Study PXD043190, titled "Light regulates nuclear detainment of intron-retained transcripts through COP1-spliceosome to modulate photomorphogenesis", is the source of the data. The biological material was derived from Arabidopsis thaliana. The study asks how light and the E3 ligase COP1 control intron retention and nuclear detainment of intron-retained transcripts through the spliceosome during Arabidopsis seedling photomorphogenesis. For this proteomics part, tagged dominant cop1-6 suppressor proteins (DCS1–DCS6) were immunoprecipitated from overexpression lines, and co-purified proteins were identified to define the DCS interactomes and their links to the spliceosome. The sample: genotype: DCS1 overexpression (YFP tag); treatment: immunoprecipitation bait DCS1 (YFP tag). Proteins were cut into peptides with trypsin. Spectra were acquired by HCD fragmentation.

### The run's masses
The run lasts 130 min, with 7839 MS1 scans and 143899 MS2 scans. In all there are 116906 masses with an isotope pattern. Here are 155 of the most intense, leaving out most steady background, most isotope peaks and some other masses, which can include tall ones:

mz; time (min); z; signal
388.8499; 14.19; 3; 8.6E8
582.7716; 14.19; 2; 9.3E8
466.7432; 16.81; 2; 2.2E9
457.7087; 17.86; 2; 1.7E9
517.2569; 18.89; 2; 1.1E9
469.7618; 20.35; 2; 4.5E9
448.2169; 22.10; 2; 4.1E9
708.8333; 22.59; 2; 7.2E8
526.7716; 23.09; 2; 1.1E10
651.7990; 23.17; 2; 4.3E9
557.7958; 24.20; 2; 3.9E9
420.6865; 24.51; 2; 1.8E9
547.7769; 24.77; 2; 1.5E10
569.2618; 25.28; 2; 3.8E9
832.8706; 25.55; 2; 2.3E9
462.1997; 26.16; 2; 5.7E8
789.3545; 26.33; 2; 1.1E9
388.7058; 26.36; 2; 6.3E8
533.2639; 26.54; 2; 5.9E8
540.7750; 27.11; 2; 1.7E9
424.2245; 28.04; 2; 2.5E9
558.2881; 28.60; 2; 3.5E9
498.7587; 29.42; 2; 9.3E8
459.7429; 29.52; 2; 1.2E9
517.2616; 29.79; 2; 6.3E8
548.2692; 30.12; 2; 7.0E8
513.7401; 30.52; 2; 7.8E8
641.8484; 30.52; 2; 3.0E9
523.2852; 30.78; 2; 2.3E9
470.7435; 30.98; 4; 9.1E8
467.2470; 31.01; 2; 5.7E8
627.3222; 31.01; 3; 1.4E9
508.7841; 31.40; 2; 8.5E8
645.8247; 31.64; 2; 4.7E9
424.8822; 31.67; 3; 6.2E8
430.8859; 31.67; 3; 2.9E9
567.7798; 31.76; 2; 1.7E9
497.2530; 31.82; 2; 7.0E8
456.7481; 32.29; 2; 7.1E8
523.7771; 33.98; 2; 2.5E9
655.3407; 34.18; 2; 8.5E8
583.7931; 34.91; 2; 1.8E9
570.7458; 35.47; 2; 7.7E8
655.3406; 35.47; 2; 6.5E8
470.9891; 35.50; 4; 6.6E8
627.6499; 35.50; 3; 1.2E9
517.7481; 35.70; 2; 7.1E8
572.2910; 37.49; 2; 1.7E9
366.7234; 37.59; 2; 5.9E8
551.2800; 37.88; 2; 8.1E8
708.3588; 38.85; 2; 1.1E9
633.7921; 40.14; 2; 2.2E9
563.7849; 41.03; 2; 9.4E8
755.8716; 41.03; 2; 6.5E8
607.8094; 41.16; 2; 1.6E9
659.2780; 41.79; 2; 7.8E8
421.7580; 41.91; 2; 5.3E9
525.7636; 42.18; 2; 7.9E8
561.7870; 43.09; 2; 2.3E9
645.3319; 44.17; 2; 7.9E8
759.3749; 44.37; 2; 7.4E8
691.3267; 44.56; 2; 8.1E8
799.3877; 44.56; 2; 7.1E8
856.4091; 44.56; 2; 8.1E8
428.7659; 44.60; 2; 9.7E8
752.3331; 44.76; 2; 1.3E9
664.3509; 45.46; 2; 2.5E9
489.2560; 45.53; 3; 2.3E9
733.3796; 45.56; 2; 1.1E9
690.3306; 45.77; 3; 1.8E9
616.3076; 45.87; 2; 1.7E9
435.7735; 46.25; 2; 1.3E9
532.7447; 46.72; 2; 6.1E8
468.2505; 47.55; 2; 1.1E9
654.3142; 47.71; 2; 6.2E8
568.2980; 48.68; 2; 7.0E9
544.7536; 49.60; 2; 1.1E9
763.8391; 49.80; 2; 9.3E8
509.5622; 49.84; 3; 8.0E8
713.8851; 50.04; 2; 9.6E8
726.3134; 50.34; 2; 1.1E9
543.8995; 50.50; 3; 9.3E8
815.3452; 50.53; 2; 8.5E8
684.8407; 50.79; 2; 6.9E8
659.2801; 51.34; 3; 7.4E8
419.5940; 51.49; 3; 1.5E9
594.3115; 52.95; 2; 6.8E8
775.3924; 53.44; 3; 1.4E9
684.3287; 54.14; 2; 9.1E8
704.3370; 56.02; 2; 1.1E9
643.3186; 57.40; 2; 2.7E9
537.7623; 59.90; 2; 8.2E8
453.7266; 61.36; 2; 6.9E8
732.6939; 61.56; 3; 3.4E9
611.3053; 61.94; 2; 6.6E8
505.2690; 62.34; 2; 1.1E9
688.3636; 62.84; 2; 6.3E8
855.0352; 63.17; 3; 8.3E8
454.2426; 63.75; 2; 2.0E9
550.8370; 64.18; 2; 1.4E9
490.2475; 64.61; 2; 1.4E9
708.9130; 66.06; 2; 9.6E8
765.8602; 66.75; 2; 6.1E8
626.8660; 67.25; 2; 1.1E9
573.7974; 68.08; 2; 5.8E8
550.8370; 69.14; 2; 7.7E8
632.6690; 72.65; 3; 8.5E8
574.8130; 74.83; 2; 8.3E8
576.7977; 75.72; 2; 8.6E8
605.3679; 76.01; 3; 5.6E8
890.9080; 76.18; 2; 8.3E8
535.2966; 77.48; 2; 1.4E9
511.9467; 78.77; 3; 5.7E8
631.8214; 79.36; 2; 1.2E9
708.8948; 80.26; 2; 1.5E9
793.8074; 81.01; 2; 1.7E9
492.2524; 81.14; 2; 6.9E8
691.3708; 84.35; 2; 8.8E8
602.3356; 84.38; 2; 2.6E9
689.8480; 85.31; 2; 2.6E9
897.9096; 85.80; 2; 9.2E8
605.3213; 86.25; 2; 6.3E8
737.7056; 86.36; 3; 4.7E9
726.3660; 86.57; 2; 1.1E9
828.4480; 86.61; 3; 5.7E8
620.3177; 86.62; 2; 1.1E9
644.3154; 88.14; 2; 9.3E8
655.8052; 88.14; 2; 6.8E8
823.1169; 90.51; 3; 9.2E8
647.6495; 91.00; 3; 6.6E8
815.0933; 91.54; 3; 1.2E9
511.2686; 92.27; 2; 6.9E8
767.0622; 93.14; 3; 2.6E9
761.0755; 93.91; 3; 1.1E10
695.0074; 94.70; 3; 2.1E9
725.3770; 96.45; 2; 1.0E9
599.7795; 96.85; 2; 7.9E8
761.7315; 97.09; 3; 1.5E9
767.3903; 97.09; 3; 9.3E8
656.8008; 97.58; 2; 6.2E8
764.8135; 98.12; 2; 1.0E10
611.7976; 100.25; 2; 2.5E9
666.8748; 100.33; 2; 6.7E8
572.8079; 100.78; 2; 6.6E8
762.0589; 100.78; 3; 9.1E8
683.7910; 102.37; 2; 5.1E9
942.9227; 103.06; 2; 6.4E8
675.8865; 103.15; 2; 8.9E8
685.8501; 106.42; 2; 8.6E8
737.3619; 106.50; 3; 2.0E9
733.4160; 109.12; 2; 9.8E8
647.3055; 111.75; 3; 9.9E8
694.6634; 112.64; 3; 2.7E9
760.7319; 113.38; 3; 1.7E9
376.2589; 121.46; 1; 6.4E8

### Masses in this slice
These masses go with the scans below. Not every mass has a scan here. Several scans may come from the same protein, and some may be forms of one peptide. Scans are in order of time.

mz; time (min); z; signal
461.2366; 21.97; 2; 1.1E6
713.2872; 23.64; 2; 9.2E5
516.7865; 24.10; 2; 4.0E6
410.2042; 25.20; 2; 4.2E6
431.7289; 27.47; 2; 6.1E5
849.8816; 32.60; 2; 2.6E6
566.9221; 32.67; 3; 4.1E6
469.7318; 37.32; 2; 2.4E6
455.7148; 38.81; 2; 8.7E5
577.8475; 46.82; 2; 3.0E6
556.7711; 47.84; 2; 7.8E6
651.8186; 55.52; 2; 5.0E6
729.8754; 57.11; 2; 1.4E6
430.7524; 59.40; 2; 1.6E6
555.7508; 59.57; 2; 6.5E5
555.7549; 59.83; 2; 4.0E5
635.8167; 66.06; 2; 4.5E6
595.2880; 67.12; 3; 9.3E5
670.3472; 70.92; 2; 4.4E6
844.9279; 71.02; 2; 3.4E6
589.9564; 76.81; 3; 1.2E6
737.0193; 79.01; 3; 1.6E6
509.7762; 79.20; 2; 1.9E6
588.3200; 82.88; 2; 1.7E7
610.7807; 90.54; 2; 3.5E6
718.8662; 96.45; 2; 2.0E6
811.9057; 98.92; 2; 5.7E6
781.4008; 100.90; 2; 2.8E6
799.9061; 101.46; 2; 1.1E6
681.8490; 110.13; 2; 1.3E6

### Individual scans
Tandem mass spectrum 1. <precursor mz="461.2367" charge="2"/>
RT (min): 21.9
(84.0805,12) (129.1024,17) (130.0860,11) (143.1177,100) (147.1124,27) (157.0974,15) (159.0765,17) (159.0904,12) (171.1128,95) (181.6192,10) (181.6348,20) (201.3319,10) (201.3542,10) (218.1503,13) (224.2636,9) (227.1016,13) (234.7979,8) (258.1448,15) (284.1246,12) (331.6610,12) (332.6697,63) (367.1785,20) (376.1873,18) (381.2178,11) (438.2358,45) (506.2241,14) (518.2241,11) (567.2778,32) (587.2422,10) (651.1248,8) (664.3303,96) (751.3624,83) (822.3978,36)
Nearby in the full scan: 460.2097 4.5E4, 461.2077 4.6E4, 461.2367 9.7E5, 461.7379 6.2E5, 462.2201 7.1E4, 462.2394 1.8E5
Explained peaks: 147.11: y1+, 218.15: y2+, 381.22: y3+, 438.24: y4+, 567.28: y5+, 664.33: y6+, 332.67: y6++, 751.36: y7+, 376.19: y7++, 822.40: y8+, 171.11: b2+, 258.14: b3+, 129.10: y1-H2O+, 130.09: y1-NH3+, 367.18: y7-H2O++, 143.12: a2+, 159.08: internal AS, 227.10: internal PE, 284.12: internal PEG, 518.22: internal PEGYA, 84.08: K-NH3 immonium
Peptide call: VASPEGYAK (confidence 99%)
Source protein: Very-long-chain 3-oxoacyl-CoA reductase 1 (KCR1, Q8L9C4)

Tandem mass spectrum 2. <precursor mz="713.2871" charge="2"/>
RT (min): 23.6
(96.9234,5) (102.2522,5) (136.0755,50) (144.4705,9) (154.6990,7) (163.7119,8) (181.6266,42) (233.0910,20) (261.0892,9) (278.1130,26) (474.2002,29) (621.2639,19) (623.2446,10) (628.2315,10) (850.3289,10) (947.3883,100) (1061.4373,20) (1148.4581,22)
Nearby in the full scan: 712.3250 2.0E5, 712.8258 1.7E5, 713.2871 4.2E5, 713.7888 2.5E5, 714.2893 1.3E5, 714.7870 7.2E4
Explained peaks: 621.26: y5+, 850.33: y7+, 947.39: y8+, 474.20: y8++, 1061.44: y9+, 1148.46: y10+, 278.11: b2+, 623.24: y11-NH3++, 261.09: b2-NH3+, 136.08: Y immonium
Peptide call: YNSNPNDEDAMR (confidence 90%)
Source protein: Heat shock protein 90-6, mitochondrial (HSP90-6, F4JFN3)

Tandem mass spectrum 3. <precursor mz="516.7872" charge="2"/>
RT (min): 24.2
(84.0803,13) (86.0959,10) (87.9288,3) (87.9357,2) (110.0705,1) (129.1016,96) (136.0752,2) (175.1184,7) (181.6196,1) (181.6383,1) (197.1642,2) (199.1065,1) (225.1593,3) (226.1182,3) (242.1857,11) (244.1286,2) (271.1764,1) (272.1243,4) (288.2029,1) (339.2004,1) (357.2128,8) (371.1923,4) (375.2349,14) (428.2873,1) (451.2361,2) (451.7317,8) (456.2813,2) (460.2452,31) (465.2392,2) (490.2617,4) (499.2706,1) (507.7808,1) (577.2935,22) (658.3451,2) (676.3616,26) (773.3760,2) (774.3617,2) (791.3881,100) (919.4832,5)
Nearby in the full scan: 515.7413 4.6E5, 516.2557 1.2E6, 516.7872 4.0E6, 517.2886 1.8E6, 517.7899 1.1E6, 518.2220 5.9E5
Explained peaks: 175.12: y1+, 288.20: y2+, 375.23: y3+, 490.26: y4+, 577.29: y5+, 676.36: y6+, 791.39: y7+, 919.48: y8+, 460.25: y8++, 242.19: b2+, 357.21: b3+, 456.28: b4+, 658.35: b6+, 271.18: y2-NH3+, 773.38: y7-H2O+, 774.36: y7-NH3+, 451.24: y8-H2O++, 451.73: y8-NH3++, 225.16: b2-NH3+, 339.20: b3-H2O+, 428.29: a4+, 507.78: prec-H2O++, 244.13: internal KD, 84.08: K-NH3 immonium, 86.10: L/I immonium
Peptide call: LKDVSDSIR (confidence 99%)
Source protein: Very-long-chain 3-oxoacyl-CoA reductase 1 (KCR1, Q8L9C4)

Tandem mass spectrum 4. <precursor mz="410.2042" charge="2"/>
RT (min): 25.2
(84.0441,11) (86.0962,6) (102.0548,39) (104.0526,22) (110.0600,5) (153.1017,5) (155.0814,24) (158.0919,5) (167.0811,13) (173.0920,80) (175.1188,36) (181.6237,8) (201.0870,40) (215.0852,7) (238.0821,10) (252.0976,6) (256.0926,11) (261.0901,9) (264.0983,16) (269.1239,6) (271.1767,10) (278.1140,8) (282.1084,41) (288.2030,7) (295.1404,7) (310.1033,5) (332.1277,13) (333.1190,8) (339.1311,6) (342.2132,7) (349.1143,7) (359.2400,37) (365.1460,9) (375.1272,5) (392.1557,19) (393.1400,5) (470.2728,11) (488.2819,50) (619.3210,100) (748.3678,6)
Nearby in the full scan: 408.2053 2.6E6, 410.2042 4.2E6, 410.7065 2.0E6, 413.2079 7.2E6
Explained peaks: 175.12: y1+, 288.20: y2+, 359.24: y3+, 488.28: y4+, 619.32: y5+, 748.37: y6+, 201.09: b2+, 332.13: b3+, 158.09: y1-NH3+, 271.18: y2-NH3+, 342.21: y3-NH3+, 470.27: y4-H2O+, 173.09: a2+, 261.09: internal EM, 84.04: E-H2O immonium, 86.10: L/I immonium, 102.05: E immonium, 104.05: M immonium
Peptide call: AEMEALR (confidence 99%)
Source protein: hypothetical protein (AT9943_LOCUS5496, A0A7G2E7B3)

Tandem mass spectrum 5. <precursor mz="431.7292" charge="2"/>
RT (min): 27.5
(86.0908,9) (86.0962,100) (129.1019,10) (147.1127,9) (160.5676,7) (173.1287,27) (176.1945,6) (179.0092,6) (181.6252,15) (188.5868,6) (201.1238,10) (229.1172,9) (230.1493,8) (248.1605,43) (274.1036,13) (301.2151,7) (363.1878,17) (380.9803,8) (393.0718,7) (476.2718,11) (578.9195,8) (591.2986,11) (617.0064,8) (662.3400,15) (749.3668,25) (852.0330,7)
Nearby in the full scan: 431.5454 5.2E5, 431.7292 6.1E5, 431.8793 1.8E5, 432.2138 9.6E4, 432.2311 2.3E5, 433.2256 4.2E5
Explained peaks: 147.11: y1+, 248.16: y2+, 363.19: y3+, 476.27: y4+, 591.30: y5+, 662.34: y6+, 749.37: y7+, 201.12: b2+, 129.10: y1-H2O+, 230.15: y2-H2O+, 173.13: a2+, 229.12: internal DI, 274.10: internal SAD, 86.10: L/I immonium
Peptide call: LSADIDTK (confidence 99%)
Source protein: ABC transporter G family member 34 (ABCG34, Q7PC87)

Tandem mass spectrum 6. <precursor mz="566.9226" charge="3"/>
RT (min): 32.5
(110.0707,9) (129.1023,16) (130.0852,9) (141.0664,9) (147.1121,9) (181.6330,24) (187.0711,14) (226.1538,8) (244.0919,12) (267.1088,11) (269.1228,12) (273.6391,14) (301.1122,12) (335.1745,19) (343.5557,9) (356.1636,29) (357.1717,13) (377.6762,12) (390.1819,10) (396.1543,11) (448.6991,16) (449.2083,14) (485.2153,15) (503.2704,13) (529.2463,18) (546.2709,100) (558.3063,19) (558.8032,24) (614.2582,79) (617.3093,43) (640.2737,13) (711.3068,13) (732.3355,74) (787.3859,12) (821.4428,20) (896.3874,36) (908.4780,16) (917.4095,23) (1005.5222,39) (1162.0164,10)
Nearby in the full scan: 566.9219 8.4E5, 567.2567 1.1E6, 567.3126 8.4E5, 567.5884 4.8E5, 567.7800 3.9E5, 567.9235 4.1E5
Explained peaks: 147.11: y1+, 335.17: y3+, 546.27: y5+, 273.64: y5++, 617.31: y6+, 732.34: y7+, 917.41: y10+, 485.22: b4+, 614.26: b5+, 711.31: b6+, 356.16: b6++, 896.39: b9+, 448.70: b9++, 129.10: y1-H2O+, 130.09: y1-NH3+, 529.25: y5-NH3+, 187.07: internal AD, 244.09: internal GAD, 267.11: internal HE, 269.12: internal PNG, 301.11: internal GGAD, 396.15: internal HEE, 110.07: H immonium
Peptide call: AFHEEPAGGADAPNGMK (confidence 99%)
Source protein: Zeaxanthin epoxidase, chloroplastic (ZEP, Q9FGC7)

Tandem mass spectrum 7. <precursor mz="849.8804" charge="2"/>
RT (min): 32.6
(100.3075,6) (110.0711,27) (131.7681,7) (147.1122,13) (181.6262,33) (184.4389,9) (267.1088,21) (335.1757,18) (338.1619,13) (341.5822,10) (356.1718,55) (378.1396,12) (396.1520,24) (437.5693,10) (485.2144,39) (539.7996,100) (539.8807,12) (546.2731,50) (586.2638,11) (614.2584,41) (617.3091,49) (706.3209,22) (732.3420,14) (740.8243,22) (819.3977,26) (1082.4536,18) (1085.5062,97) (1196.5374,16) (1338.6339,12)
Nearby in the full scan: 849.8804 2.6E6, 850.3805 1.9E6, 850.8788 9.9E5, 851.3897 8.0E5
Same neutral mass as scan 6, at another charge and at about the same time. The peaks in common include scan 6's b4+, b5+, y1+, y3+, y5+, y6+ and y7+.
Explained peaks: 147.11: y1+, 335.18: y3+, 546.27: y5+, 617.31: y6+, 732.34: y7+, 1085.51: y12+, 740.82: y15++, 356.17: b3+, 485.21: b4+, 614.26: b5+, 1082.45: b11+, 1196.54: y13-H2O+, 338.16: b3-H2O+, 586.26: a5+, 267.11: internal HE, 378.14: internal HEE-H2O, 396.15: internal HEE, 110.07: H immonium
Peptide call: AFHEEPAGGADAPNGMK (confidence 99%)
Source protein: Zeaxanthin epoxidase, chloroplastic (ZEP, Q9FGC7)

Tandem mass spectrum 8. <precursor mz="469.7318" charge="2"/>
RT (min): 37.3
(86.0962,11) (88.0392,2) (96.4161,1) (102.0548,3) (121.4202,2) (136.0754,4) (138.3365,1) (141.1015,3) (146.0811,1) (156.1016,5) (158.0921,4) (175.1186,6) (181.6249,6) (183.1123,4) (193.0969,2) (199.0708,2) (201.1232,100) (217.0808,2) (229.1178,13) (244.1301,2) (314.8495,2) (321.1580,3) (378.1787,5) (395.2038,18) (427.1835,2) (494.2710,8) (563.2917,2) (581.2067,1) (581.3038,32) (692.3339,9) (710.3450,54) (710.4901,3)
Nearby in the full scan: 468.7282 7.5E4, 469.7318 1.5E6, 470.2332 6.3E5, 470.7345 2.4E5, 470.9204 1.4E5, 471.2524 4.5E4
Explained peaks: 175.12: y1+, 395.20: y3+, 494.27: y4+, 581.30: y5+, 710.35: y6+, 229.12: b2+, 158.09: y1-NH3+, 321.16: y2-NH3+, 378.18: y3-NH3+, 563.29: y5-H2O+, 692.33: y6-H2O+, 427.18: b4-H2O+, 88.04: a1+, 201.12: a2+, 199.07: internal ES-H2O, 217.08: internal ES, 244.13: internal SVG, 86.10: L/I immonium, 102.05: E immonium, 136.08: Y immonium
Peptide call: DIESVGYR (confidence 99%)
Source protein: Zeaxanthin epoxidase, chloroplastic (ZEP, Q9FGC7)

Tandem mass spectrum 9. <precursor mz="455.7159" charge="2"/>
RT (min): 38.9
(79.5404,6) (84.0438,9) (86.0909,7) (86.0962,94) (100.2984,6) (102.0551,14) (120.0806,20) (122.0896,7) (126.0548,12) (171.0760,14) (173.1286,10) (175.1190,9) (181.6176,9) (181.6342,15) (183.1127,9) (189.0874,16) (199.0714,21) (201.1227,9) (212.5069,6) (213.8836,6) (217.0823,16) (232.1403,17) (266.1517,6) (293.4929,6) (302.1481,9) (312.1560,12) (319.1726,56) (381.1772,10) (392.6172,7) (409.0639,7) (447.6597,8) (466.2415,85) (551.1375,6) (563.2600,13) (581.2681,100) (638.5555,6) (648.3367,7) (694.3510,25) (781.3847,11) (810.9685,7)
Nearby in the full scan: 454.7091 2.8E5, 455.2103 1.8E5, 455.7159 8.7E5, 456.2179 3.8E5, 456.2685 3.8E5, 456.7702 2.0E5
Explained peaks: 175.12: y1+, 232.14: y2+, 319.17: y3+, 466.24: y4+, 581.27: y5+, 694.35: y6+, 781.38: y7+, 217.08: b2+, 302.15: y3-NH3+, 563.26: y5-H2O+, 199.07: b2-H2O+, 312.16: b3-H2O+, 102.06: a1+, 189.09: a2+, 173.13: internal SL-CO, 183.11: internal SL-H2O, 201.12: internal SL, 84.04: E-H2O immonium, 86.10: L/I immonium, 120.08: F immonium
Peptide call: ESLDFSGR (confidence 99%)
Source protein: ABC transporter G family member 34 (ABCG34, Q7PC87)

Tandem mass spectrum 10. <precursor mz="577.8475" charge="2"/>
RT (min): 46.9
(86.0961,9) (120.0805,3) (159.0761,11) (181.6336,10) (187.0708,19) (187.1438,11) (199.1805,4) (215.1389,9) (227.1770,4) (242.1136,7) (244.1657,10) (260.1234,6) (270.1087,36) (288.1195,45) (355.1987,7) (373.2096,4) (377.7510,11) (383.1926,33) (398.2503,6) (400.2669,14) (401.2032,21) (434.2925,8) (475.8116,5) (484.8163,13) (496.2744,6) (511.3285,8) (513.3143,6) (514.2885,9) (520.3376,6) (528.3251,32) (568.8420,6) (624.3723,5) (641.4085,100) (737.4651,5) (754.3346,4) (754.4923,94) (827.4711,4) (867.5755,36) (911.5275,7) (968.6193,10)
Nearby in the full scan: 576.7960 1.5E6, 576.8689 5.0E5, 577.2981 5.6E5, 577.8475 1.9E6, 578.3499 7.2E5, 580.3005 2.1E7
Explained peaks: 244.17: y2+, 400.27: y3+, 528.33: y4+, 641.41: y5+, 754.49: y6+, 377.75: y6++, 867.58: y7+, 434.29: y7++, 968.62: y8+, 484.82: y8++, 520.34: y9++, 187.07: b2+, 288.12: b3+, 401.20: b4+, 514.29: b5+, 911.53: b8+, 737.47: y6-NH3+, 475.81: y8-H2O++, 511.33: y9-H2O++, 270.11: b3-H2O+, 383.19: b4-H2O+, 496.27: b5-H2O+, 159.08: a2+, 260.12: a3+, 373.21: a4+, 568.84: prec-H2O++, 187.14: internal TL-CO, 199.18: internal LI-CO, 215.14: internal TL, 227.18: internal LI, 398.25: internal LQR, 86.10: L/I immonium
Peptide call: DATLILQRPK (confidence 99%)
Source protein: 2-C-methyl-D-erythritol 2,4-cyclodiphosphate synthase, chloroplastic (ISPF, Q9CAK8)

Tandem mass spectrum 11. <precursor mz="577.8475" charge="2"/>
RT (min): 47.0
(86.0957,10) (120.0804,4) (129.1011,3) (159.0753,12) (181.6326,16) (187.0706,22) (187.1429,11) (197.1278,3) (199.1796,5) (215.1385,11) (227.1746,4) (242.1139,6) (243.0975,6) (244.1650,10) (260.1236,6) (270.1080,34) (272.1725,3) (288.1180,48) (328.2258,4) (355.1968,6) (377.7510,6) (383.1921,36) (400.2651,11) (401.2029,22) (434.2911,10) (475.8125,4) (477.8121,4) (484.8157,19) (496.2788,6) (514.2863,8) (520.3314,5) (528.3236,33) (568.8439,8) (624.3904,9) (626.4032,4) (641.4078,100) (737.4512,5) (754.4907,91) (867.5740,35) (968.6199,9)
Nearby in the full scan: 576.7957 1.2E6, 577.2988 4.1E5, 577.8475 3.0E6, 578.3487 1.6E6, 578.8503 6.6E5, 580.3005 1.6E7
Same precursor as scan 10 and at about the same time. Recurring here: that scan's y5+, y6+, y6++, y7+, y7++, y8+, y8++ and y9++.
Explained peaks: 244.17: y2+, 400.27: y3+, 528.32: y4+, 641.41: y5+, 754.49: y6+, 377.75: y6++, 867.57: y7+, 434.29: y7++, 968.62: y8+, 484.82: y8++, 520.33: y9++, 187.07: b2+, 288.12: b3+, 401.20: b4+, 514.29: b5+, 129.10: y1-H2O+, 475.81: y8-H2O++, 270.11: b3-H2O+, 383.19: b4-H2O+, 496.28: b5-H2O+, 159.08: a2+, 260.12: a3+, 568.84: prec-H2O++, 187.14: internal TL-CO, 197.13: internal TL-H2O, 199.18: internal LI-CO, 215.14: internal TL, 227.17: internal LI, 86.10: L/I immonium
Peptide call: DATLILQRPK (confidence 99%)
Source protein: 2-C-methyl-D-erythritol 2,4-cyclodiphosphate synthase, chloroplastic (ISPF, Q9CAK8)

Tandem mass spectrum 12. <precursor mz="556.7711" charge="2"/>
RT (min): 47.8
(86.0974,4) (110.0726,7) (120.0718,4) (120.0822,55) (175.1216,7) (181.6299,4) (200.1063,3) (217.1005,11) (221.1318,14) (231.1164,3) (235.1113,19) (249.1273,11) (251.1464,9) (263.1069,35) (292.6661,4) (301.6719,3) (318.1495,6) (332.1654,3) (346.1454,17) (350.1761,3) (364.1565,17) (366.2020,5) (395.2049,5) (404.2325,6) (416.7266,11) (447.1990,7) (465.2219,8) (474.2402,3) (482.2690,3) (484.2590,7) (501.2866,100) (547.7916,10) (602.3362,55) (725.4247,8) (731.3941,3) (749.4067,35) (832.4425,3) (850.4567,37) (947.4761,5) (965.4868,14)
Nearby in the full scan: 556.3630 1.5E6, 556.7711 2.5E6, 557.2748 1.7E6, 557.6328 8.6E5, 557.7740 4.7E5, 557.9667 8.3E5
Explained peaks: 175.12: y1+, 404.23: y4+, 501.29: y5+, 251.15: y5++, 602.34: y6+, 301.67: y6++, 749.41: y7+, 850.46: y8+, 965.49: y9+, 263.11: b2+, 364.16: b3+, 484.26: y5-NH3+, 292.67: y6-H2O++, 731.39: y7-H2O+, 366.20: y7-H2O++, 832.44: y8-H2O+, 416.73: y8-H2O++, 947.48: y9-H2O+, 474.24: y9-H2O++, 346.15: b3-H2O+, 235.11: a2+, 221.13: internal TF-CO, 231.12: internal TF-H2O, 249.13: internal TF, 332.17: internal TFT-H2O, 350.18: internal TFT, 120.08: F immonium
Peptide call: FDTFTPAASR (confidence 99%)
Source protein: Zeaxanthin epoxidase, chloroplastic (ZEP, Q9FGC7)

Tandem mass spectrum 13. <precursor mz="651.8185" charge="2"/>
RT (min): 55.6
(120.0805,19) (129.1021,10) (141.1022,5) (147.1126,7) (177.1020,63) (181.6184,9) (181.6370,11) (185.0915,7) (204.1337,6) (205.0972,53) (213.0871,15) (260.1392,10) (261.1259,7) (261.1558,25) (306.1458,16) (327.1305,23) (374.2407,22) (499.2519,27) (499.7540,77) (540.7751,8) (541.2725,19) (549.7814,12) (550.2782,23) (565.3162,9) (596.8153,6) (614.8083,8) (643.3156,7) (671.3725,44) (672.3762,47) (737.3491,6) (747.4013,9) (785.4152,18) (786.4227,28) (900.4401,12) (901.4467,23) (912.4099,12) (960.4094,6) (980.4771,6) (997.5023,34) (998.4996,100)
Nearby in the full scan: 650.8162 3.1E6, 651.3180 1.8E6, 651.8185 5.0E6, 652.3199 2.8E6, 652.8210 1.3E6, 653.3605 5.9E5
Explained peaks: 147.11: y1+, 204.13: y2+, 261.16: y3+, 374.24: y4+, 671.37: y7+, 785.42: y8+, 900.44: y9+, 997.50: y10+, 499.25: y10++, 549.78: y11++, 205.10: b2+, 306.15: b3+, 129.10: y1-H2O+, 980.48: y10-NH3+, 540.78: y11-H2O++, 177.10: a2+, 643.32: prec-NH3++, 185.09: internal PD-CO, 213.09: internal PD, 327.13: internal PDN, 120.08: F immonium
Peptide call: GFTPDNPAELGGK (confidence 99%)
Source protein: Heat shock protein 90-6, mitochondrial (HSP90-6, F4JFN3)

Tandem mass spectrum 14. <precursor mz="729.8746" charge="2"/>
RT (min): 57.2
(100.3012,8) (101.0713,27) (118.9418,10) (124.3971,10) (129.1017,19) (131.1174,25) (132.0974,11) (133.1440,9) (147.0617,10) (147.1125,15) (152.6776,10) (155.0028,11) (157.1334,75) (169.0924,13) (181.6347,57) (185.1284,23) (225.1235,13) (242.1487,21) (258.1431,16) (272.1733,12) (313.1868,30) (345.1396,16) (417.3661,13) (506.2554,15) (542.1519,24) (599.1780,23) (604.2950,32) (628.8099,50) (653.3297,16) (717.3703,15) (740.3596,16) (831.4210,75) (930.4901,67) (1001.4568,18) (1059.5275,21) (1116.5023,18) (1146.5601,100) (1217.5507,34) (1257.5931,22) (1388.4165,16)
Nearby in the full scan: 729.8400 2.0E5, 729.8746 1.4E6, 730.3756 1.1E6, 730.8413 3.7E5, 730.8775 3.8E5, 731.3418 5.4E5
Explained peaks: 147.11: y1+, 604.30: y5+, 717.37: y6+, 831.42: y7+, 930.49: y8+, 1059.53: y9+, 1146.56: y10+, 185.13: b2+, 313.19: b3+, 129.10: y1-H2O+, 258.14: y2-NH3+, 1257.59: y11-NH3+, 628.81: y11-H2O++, 157.13: a2+, 242.15: internal IQ, 345.14: internal QSE, 101.07: Q immonium
Peptide call: AIQSEVNLDDVQK (confidence 99%)
Source protein: Vacuolar protein sorting-associated protein 20 homolog 2 (VPS20.2, Q9FY89)

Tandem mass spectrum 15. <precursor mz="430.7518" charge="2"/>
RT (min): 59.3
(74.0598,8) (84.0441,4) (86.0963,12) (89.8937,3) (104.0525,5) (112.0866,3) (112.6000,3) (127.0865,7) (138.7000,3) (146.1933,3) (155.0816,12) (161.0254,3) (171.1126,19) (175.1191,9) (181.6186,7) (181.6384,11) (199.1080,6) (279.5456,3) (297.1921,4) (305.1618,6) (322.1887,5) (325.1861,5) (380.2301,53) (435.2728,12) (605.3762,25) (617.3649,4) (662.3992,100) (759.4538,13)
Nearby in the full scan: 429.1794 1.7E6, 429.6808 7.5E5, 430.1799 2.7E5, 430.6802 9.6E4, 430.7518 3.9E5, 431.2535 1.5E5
Explained peaks: 175.12: y1+, 322.19: y2+, 435.27: y3+, 605.38: y5+, 662.40: y6+, 759.45: y7+, 380.23: y7++, 199.11: b2+, 305.16: y2-NH3+, 74.06: a1+, 171.11: a2+, 127.09: internal PG-CO, 155.08: internal PG, 325.19: internal PGGL, 86.10: L/I immonium, 112.09: R-NH3 immonium
Peptide call: TPGGLIFR (confidence 99%)
Source protein: Endoglucanase 6 (At1g64390, Q42059) (or a close relative)

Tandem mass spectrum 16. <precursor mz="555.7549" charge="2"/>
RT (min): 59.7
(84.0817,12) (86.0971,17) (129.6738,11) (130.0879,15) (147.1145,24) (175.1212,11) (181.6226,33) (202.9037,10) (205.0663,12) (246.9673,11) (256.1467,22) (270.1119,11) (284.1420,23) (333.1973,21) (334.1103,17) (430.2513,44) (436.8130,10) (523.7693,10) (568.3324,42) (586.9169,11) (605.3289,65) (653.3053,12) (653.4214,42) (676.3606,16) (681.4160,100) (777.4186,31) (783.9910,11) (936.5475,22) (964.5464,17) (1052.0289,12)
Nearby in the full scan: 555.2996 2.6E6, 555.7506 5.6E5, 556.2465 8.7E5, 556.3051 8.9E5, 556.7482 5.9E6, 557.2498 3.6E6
Explained peaks: 175.12: y1+, 605.33: y4+, 676.36: y5+, 777.42: y6+, 205.07: b2+, 334.11: b3+, 270.11: b3-CH4SO+
Peptide call: M[Oxidation]GETAPFWR (confidence 99%)
Source protein: Acetolactate synthase small subunit 2, chloroplastic (AHASS2, Q9FFF4)

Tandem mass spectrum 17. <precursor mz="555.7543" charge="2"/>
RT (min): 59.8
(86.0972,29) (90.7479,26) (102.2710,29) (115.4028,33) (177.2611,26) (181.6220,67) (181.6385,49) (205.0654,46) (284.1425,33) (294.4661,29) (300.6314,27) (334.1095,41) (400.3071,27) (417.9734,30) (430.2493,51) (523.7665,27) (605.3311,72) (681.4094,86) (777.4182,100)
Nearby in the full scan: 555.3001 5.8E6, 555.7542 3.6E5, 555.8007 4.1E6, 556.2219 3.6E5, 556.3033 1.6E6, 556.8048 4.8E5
Same precursor as scan 16 and at about the same time. The peaks in common include that scan's b2+, b3+, y4+ and y6+.
Explained peaks: 605.33: y4+, 777.42: y6+, 205.07: b2+, 334.11: b3+
Peptide call: M[Oxidation]GETAPFWR (confidence 85%)
Source protein: Acetolactate synthase small subunit 2, chloroplastic (AHASS2, Q9FFF4)

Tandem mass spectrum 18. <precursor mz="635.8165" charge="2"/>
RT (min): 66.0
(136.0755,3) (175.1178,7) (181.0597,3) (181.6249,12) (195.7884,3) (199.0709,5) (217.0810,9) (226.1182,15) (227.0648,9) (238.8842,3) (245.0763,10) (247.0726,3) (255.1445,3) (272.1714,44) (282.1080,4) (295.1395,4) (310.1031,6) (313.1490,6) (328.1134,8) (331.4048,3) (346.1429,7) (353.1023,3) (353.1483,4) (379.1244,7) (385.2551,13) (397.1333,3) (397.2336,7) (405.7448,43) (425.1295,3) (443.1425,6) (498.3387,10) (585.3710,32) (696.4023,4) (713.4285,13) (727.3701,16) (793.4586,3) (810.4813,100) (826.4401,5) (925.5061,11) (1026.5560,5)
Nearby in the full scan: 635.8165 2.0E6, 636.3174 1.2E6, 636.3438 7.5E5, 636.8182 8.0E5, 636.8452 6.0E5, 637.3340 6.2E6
Explained peaks: 175.12: y1+, 272.17: y2+, 385.26: y3+, 498.34: y4+, 585.37: y5+, 713.43: y6+, 810.48: y7+, 405.74: y7++, 925.51: y8+, 1026.56: y9+, 245.08: b2+, 255.14: y2-NH3+, 696.40: y6-NH3+, 793.46: y7-NH3+, 397.23: y7-NH3++, 227.06: b2-H2O+, 328.11: b3-H2O+, 443.14: b4-H2O+, 217.08: a2+, 226.12: internal PQ, 295.14: internal PQS-H2O, 313.15: internal PQS
Peptide call: EDTDPQSLIPR (confidence 99%)
Source protein: Heat shock protein 90-6, mitochondrial (HSP90-6, F4JFN3)

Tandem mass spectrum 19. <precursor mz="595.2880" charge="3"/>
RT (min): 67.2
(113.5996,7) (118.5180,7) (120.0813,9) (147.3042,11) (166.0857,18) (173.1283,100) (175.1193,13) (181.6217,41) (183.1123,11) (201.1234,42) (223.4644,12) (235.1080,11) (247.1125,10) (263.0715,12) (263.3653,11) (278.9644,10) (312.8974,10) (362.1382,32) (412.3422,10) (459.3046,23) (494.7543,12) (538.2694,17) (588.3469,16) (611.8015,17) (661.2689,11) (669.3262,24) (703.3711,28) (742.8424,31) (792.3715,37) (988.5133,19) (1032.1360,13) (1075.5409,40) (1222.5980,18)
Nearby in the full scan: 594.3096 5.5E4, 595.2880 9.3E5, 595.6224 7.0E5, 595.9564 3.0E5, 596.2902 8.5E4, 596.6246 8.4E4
Explained peaks: 175.12: y1+, 459.30: y4+, 588.35: y5+, 703.37: y6+, 988.51: y9+, 494.75: y9++, 1075.54: y10+, 538.27: y10++, 1222.60: y11+, 611.80: y11++, 669.33: y12++, 742.84: y13++, 792.37: y14++, 201.12: b2+, 183.11: b2-H2O+, 173.13: a2+, 235.11: internal FS, 247.11: internal VM[Oxidation], 263.07: internal M[Oxidation]D, 362.14: internal VM[Oxidation]D, 120.08: F immonium
Peptide call: TVVM[Oxidation]DFSGDIDEGVKR (confidence 99%)
Source protein: Very-long-chain 3-oxoacyl-CoA reductase 1 (KCR1, Q8L9C4)

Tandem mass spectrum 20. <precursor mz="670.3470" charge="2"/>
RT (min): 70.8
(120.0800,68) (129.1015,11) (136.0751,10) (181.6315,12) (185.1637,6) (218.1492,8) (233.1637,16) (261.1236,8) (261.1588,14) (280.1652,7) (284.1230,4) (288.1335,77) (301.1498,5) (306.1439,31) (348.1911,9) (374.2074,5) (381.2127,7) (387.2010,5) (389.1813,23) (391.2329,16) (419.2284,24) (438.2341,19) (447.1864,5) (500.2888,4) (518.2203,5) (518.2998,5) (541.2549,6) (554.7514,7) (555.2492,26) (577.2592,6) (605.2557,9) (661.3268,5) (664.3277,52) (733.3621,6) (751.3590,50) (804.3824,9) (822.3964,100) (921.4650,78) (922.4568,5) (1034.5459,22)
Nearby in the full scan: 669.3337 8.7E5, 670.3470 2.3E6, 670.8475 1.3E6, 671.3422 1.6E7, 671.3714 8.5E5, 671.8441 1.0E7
Against scan 1, the neutral mass is about 418.22 Da heavier. The peaks in common include scan 1's y2+, y3+, y4+, y6+, y7+ and y8+.
Explained peaks: 218.15: y2+, 381.21: y3+, 438.23: y4+, 664.33: y6+, 751.36: y7+, 822.40: y8+, 921.47: y9+, 1034.55: y10+, 306.14: b3+, 419.23: b4+, 518.30: b5+, 129.10: y1-H2O+, 804.38: y8-H2O+, 288.13: b3-H2O+, 500.29: b5-H2O+, 391.23: a4+, 233.16: internal FL-CO, 261.16: internal FL, 284.12: internal PEG, 348.19: internal SFL, 447.19: internal PEGY, 518.22: internal PEGYA, 120.08: F immonium, 136.08: Y immonium
Peptide call: ASFLVASPEGYAK (confidence 99%)
Source protein: Very-long-chain 3-oxoacyl-CoA reductase 1 (KCR1, Q8L9C4)

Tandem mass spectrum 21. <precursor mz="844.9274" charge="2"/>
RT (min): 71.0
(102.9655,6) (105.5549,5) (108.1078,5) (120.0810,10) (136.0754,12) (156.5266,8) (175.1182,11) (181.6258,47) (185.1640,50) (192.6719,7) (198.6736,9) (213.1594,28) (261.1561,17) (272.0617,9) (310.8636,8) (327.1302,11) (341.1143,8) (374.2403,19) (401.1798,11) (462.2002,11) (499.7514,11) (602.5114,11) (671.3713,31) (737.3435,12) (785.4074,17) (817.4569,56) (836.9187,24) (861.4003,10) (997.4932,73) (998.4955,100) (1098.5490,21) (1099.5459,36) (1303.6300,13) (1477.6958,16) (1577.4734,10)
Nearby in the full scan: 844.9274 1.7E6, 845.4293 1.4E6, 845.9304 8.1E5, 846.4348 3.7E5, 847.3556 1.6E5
Against scan 13, the neutral mass is about 386.22 Da heavier. Shared peaks include that scan's y3+, y4+, y7+, y8+ and y10+.
Explained peaks: 261.16: y3+, 374.24: y4+, 671.37: y7+, 785.41: y8+, 997.49: y10+, 1098.55: y11+, 213.16: b2+, 185.16: a2+, 327.13: internal PDN, 120.08: F immonium
Peptide call: LVSSGFTPDNPAELGGK (confidence 90%)
Source protein: Heat shock protein 90-6, mitochondrial (HSP90-6, F4JFN3)

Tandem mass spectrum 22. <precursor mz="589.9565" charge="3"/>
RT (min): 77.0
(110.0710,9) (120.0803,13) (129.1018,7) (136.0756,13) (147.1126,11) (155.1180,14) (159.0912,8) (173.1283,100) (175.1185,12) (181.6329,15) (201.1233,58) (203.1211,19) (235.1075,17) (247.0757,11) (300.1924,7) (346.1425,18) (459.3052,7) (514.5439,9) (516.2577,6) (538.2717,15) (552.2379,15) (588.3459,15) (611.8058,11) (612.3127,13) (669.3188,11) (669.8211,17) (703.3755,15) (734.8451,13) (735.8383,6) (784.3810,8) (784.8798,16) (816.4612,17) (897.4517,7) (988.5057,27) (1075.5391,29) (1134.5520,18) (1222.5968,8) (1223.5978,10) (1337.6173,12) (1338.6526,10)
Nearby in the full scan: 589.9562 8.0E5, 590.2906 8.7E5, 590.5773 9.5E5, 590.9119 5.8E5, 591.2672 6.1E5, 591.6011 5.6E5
Relative to scan 19, the neutral mass is about 15.99 Da lighter. Recurring here: scan 19's y5+, y6+, y9+, y10+, y10++, y11+, y11++ and y12++. Moved by the same mass, divided by the ion's charge: that scan's y13++ to 734.85, y14++ to 784.38.
Explained peaks: 175.12: y1+, 459.31: y4+, 588.35: y5+, 703.38: y6+, 816.46: y7+, 988.51: y9+, 1075.54: y10+, 538.27: y10++, 1222.60: y11+, 611.81: y11++, 1337.62: y12+, 669.32: y12++, 734.85: y13++, 784.38: y14++, 201.12: b2+, 300.19: b3+, 173.13: a2+, 235.11: internal FS, 247.08: internal MD, 346.14: internal VMD, 120.08: F immonium, 612.31: y11++ iso1, 669.82: y12++ iso1, 1223.60: y11+ iso1
Peptide call: TVVMDFSGDIDEGVKR (confidence 99%)
Source protein: Very-long-chain 3-oxoacyl-CoA reductase 1 (KCR1, Q8L9C4)

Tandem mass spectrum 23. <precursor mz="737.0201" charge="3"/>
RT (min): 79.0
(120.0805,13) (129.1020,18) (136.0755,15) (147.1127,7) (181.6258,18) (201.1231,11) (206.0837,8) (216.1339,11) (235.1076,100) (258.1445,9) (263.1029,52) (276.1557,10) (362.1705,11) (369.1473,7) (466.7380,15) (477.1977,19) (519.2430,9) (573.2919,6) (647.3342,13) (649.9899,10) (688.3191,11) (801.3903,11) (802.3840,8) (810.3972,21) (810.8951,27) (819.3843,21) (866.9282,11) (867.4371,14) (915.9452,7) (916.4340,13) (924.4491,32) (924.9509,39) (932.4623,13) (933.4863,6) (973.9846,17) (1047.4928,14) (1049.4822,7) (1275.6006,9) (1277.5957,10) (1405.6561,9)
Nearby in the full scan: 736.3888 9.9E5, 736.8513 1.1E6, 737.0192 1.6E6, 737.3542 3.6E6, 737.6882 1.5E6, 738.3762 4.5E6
Explained peaks: 147.11: y1+, 276.16: y2+, 519.24: y4+, 647.33: y5+, 819.38: y7+, 932.46: y8+, 466.74: y8++, 1047.49: y9+, 1275.60: y11+, 810.40: y14++, 866.93: y15++, 924.45: y16++, 973.98: y17++, 263.10: b2+, 362.17: b3+, 477.20: b4+, 1049.48: b9+, 1277.60: b11+, 129.10: y1-H2O+, 258.14: y2-H2O+, 801.39: y14-H2O++, 915.95: y16-NH3++, 916.43: b8-H2O+, 235.11: a2+, 201.12: internal IS, 216.13: internal SK, 120.08: F immonium, 810.90: y14++ iso1, 867.44: y15++ iso1, 924.95: y16++ iso1
Peptide call: DFVDISKEDLDLGDKNEEK (confidence 99%)
Source protein: Heat shock protein 90-6, mitochondrial (HSP90-6, F4JFN3)

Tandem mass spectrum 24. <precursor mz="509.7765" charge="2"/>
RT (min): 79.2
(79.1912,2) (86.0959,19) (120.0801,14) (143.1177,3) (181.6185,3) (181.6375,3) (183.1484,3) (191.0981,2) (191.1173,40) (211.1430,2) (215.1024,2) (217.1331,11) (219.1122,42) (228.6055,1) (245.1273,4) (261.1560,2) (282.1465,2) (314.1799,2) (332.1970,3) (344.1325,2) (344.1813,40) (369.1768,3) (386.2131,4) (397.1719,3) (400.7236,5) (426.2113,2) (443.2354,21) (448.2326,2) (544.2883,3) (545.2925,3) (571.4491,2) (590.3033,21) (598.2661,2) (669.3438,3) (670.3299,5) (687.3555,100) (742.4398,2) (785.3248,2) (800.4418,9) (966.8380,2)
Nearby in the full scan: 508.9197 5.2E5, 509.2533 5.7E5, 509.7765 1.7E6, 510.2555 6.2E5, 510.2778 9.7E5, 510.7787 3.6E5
Explained peaks: 386.21: y4+, 443.24: y5+, 590.30: y6+, 687.36: y7+, 344.18: y7++, 800.44: y8+, 400.72: y8++, 219.11: b2+, 332.20: b3+, 426.21: y5-NH3+, 670.33: y7-NH3+, 191.12: a2+, 183.15: internal LP-CO, 211.14: internal LP, 217.13: internal PF-CO, 245.13: internal PF, 86.10: L/I immonium, 120.08: F immonium
Peptide call: AFLPFGGGPR (confidence 99%)
Source protein: Cytochrome P450 97B3, chloroplastic (CYP97B3, O23365)

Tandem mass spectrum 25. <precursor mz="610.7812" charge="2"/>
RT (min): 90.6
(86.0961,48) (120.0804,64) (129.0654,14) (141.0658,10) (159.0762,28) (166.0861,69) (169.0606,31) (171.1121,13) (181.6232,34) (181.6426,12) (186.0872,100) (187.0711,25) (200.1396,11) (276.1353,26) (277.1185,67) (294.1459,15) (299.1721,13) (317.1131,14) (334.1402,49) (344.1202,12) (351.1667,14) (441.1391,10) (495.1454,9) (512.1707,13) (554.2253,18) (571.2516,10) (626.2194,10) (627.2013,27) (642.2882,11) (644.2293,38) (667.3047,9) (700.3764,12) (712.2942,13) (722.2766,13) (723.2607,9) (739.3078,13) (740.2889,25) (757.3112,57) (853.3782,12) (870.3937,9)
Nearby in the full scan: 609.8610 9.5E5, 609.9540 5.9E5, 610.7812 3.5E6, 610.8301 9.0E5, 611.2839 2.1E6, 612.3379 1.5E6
Explained peaks: 166.09: y1+, 294.15: y2+, 351.17: y3+, 187.07: b2+, 644.23: b7+, 757.31: b8+, 870.39: b9+, 276.14: y2-H2O+, 277.12: y2-NH3+, 334.14: y3-NH3+, 169.06: b2-H2O+, 512.17: b6-H2O+, 626.22: b7-H2O+, 627.20: b7-NH3+, 739.31: b8-H2O+, 740.29: b8-NH3+, 853.38: b9-NH3+, 159.08: a2+, 129.07: internal AG, 171.11: internal IG, 186.09: internal GQ, 299.17: internal IGQ, 344.12: internal DNN, 86.10: L/I immonium, 120.08: F immonium
Peptide call: DAGGDNNLIGQF (confidence 99%)
Source protein: Heat shock protein 90-6, mitochondrial (HSP90-6, F4JFN3)

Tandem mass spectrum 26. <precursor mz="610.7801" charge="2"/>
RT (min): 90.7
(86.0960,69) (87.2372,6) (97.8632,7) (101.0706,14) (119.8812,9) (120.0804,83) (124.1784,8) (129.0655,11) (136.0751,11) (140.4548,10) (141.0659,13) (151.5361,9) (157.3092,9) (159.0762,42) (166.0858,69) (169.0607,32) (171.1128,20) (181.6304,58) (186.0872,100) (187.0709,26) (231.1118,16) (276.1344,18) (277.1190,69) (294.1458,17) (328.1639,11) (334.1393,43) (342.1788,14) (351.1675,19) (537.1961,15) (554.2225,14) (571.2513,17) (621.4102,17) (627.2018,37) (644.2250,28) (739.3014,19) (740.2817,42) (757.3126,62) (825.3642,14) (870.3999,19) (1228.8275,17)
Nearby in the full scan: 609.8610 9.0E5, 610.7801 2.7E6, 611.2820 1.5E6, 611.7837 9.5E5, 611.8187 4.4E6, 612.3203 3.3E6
Same precursor as scan 25 and at about the same time. Recurring here: that scan's b2+, b7+, b8+, b9+, y1+, y2+ and y3+.
Explained peaks: 166.09: y1+, 294.15: y2+, 351.17: y3+, 187.07: b2+, 644.23: b7+, 757.31: b8+, 870.40: b9+, 276.13: y2-H2O+, 277.12: y2-NH3+, 334.14: y3-NH3+, 169.06: b2-H2O+, 627.20: b7-NH3+, 739.30: b8-H2O+, 740.28: b8-NH3+, 159.08: a2+, 129.07: internal AG, 171.11: internal IG, 186.09: internal GQ, 342.18: internal NNL, 86.10: L/I immonium, 101.07: Q immonium, 120.08: F immonium
Peptide call: DAGGDNNLIGQF (confidence 99%)
Source protein: Heat shock protein 90-6, mitochondrial (HSP90-6, F4JFN3)

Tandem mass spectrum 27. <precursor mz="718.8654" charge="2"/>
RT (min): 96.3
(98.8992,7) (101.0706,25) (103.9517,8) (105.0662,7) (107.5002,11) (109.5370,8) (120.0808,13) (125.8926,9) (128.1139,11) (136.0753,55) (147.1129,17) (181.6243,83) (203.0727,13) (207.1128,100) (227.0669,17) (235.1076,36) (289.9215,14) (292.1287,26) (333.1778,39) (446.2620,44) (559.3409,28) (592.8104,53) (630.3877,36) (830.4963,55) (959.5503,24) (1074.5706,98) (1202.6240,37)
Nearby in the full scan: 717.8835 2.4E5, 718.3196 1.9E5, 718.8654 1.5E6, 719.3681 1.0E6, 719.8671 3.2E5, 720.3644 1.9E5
Explained peaks: 147.11: y1+, 333.18: y3+, 446.26: y4+, 559.34: y5+, 630.39: y6+, 830.50: y8+, 959.55: y9+, 1074.57: y10+, 1202.62: y11+, 235.11: b2+, 592.81: y11-H2O++, 207.11: a2+, 292.13: internal YQ, 101.07: Q immonium, 136.08: Y immonium
Peptide call: AYQDELSAILGEK (confidence 99%)
Source protein: Vacuolar protein sorting-associated protein 20 homolog 2 (VPS20.2, Q9FY89)

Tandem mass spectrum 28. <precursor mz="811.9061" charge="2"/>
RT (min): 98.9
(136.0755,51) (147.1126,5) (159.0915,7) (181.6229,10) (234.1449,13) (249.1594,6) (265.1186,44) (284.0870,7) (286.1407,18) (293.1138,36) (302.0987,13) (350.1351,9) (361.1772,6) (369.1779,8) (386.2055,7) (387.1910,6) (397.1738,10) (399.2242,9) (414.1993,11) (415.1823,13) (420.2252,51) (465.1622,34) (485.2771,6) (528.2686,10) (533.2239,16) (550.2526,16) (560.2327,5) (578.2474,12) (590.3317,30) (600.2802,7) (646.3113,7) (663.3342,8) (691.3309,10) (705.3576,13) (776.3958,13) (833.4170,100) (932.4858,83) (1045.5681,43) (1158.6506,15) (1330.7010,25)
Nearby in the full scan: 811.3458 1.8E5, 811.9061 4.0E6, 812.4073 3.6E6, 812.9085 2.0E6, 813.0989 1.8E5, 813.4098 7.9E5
Explained peaks: 147.11: y1+, 234.14: y2+, 420.23: y3+, 590.33: y5+, 705.36: y6+, 776.40: y7+, 833.42: y8+, 932.49: y9+, 1045.57: y10+, 1158.65: y11+, 1330.70: y13+, 293.11: b2+, 350.14: b3+, 465.16: b4+, 578.25: b5+, 691.33: b6+, 560.23: b5-H2O+, 265.12: a2+, 550.25: a5+, 663.33: a6+, 284.09: internal EGD-H2O, 286.14: internal GDL, 302.10: internal EGD, 399.22: internal GDLL, 415.18: internal EGDL, 136.08: Y immonium, 159.09: W immonium
Peptide call: YEGDLLVGADGIWSK (confidence 99%)
Source protein: Zeaxanthin epoxidase, chloroplastic (ZEP, Q9FGC7)

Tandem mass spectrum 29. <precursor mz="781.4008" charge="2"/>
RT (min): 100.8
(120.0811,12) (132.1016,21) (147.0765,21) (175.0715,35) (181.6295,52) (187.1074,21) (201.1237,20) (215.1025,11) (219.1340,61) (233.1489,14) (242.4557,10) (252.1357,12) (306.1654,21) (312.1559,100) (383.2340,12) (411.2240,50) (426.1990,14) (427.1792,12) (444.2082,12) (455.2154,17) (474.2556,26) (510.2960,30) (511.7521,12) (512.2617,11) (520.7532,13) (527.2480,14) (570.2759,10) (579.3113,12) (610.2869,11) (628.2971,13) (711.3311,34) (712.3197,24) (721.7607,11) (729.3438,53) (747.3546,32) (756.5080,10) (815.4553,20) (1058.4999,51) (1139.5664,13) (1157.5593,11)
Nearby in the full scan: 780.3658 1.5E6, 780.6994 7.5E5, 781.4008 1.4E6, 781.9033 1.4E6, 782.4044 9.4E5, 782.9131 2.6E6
Explained peaks: 132.10: y1+, 219.13: y2+, 306.17: y3+, 815.46: y8+, 444.21: b4+, 747.35: b7+, 1058.50: b10+, 1157.56: b11+, 201.12: y2-H2O+, 426.20: b4-H2O+, 427.18: b4-NH3+, 527.25: b5-H2O+, 628.30: b6-H2O+, 729.34: b7-H2O+, 1139.57: b11-H2O+, 312.16: internal PVD, 411.22: internal PVDV
Peptide call: QSVETTTPVDVVSSL (confidence 99%)
Source protein: Zeaxanthin epoxidase, chloroplastic (ZEP, Q9FGC7)

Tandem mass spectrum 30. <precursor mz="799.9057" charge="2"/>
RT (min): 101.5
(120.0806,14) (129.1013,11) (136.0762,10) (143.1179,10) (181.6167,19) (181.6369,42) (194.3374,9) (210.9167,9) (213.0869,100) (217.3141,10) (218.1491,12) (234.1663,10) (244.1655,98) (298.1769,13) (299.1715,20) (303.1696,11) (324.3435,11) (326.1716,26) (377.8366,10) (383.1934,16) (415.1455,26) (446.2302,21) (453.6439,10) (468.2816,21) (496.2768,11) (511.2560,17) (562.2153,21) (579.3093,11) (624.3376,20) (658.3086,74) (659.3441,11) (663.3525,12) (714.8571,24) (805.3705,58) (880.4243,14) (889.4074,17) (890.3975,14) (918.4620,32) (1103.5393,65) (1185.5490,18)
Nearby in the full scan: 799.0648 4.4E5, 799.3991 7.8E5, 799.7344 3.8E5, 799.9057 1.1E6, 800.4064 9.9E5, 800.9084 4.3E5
Explained peaks: 244.17: y2+, 446.23: y4+, 658.31: y6+, 805.37: y7+, 918.46: y8+, 1103.54: y10+, 714.86: y13++, 383.19: b4+, 496.28: b5+, 129.10: y1-H2O+, 663.35: b7-H2O+, 143.12: a2+, 468.28: a5+, 213.09: internal PD, 299.17: internal IGQ, 326.17: internal LPD, 415.15: internal PDSD, 511.26: internal PDIGQ, 624.34: internal PDIGQI, 120.08: F immonium
Peptide call: GLPDIGQIFPDSDPK (confidence 99%)
Source protein: 2-C-methyl-D-erythritol 2,4-cyclodiphosphate synthase, chloroplastic (ISPF, Q9CAK8)

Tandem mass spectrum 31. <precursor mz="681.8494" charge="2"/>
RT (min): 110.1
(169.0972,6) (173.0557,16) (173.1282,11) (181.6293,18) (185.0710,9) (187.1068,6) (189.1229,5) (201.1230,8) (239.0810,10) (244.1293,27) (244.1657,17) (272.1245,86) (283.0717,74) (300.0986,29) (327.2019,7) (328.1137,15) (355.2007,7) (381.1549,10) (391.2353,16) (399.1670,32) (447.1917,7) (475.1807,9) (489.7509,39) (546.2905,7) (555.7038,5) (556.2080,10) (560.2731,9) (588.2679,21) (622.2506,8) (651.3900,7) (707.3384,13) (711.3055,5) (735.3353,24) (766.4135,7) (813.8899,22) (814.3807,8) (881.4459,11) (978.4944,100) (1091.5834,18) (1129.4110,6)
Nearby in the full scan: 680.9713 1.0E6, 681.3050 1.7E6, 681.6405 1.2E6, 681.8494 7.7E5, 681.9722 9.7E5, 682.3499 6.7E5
Explained peaks: 244.17: y2+, 391.24: y3+, 651.39: y5+, 766.41: y6+, 881.45: y7+, 978.49: y8+, 489.75: y8++, 1091.58: y9+, 546.29: y9++, 173.06: b2+, 272.12: b3+, 244.13: a3+, 328.11: internal PDD, 475.18: internal PDDF, 588.27: internal PDDFL, 735.34: internal PDDFLF
Peptide call: DGVLPDDFLFPK (confidence 99%)
Source protein: Pentatricopeptide repeat-containing protein At1g19720 (DYW7, Q9FXH1)

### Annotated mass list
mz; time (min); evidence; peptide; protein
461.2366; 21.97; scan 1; VASPEGYAK; KCR1
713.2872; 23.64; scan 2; YNSNPNDEDAMR; HSP90-6
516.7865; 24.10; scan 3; LKDVSDSIR; KCR1
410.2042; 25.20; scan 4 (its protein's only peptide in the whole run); AEMEALR; hypothetical protein (A0A7G2E7B3) (rests on one peptide)
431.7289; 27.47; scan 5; LSADIDTK; ABCG34
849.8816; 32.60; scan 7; AFHEEPAGGADAPNGMK; ZEP
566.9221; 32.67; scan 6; AFHEEPAGGADAPNGMK; ZEP
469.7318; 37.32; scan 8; DIESVGYR; ZEP
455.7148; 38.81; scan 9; ESLDFSGR; ABCG34
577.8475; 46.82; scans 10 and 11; DATLILQRPK; ISPF
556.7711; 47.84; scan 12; FDTFTPAASR; ZEP
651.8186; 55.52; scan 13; GFTPDNPAELGGK; HSP90-6
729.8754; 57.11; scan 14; AIQSEVNLDDVQK; VPS20.2
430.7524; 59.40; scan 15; TPGGLIFR; At1g64390 (or a close relative)
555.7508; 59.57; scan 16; M[Oxidation]GETAPFWR; AHASS2
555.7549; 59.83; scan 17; M[Oxidation]GETAPFWR; AHASS2
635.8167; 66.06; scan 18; EDTDPQSLIPR; HSP90-6
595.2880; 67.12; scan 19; TVVM[Oxidation]DFSGDIDEGVKR; KCR1
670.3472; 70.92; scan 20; ASFLVASPEGYAK; KCR1
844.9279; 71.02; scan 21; LVSSGFTPDNPAELGGK; HSP90-6
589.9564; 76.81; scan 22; TVVMDFSGDIDEGVKR; KCR1
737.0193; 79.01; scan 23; DFVDISKEDLDLGDKNEEK; HSP90-6
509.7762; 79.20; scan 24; AFLPFGGGPR; CYP97B3
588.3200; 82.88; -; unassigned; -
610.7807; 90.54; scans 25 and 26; DAGGDNNLIGQF; HSP90-6
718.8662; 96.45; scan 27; AYQDELSAILGEK; VPS20.2
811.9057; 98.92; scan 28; YEGDLLVGADGIWSK; ZEP
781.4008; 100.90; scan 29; QSVETTTPVDVVSSL; ZEP
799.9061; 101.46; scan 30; GLPDIGQIFPDSDPK; ISPF
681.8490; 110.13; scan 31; DGVLPDDFLFPK; DYW7

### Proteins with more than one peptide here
- Scans 1, 3, 19, 20 and 22: 4 peptides of Very-long-chain 3-oxoacyl-CoA reductase 1 (KCR1, Q8L9C4). These scans cover residues 88-96, 106-121 and 249-261 of its 318 residues.
- Scans 2, 13, 18, 21, 23, 25 and 26: 6 peptides of Heat shock protein 90-6, mitochondrial (HSP90-6, F4JFN3). These scans cover residues 204-215, 257-267, 606-624, 714-725 and 735-751 of its 799 residues.
- Scans 5 and 9: 2 peptides of ABC transporter G family member 34 (ABCG34, Q7PC87). These scans cover residues 266-273 and 966-973 of its 1453 residues.
- Scans 6, 7, 8, 12, 28 and 29: 5 peptides of Zeaxanthin epoxidase, chloroplastic (ZEP, Q9FGC7). These scans cover residues 173-182, 234-248, 277-284, 307-323 and 406-420 of its 667 residues.
- Scans 10, 11 and 30: 2 peptides of 2-C-methyl-D-erythritol 2,4-cyclodiphosphate synthase, chloroplastic (ISPF, Q9CAK8). These scans cover residues 127-141 and 169-178 of its 231 residues.
- Scans 14 and 27: 2 peptides of Vacuolar protein sorting-associated protein 20 homolog 2 (VPS20.2, Q9FY89). These scans cover residues 111-123 and 133-145 of its 216 residues.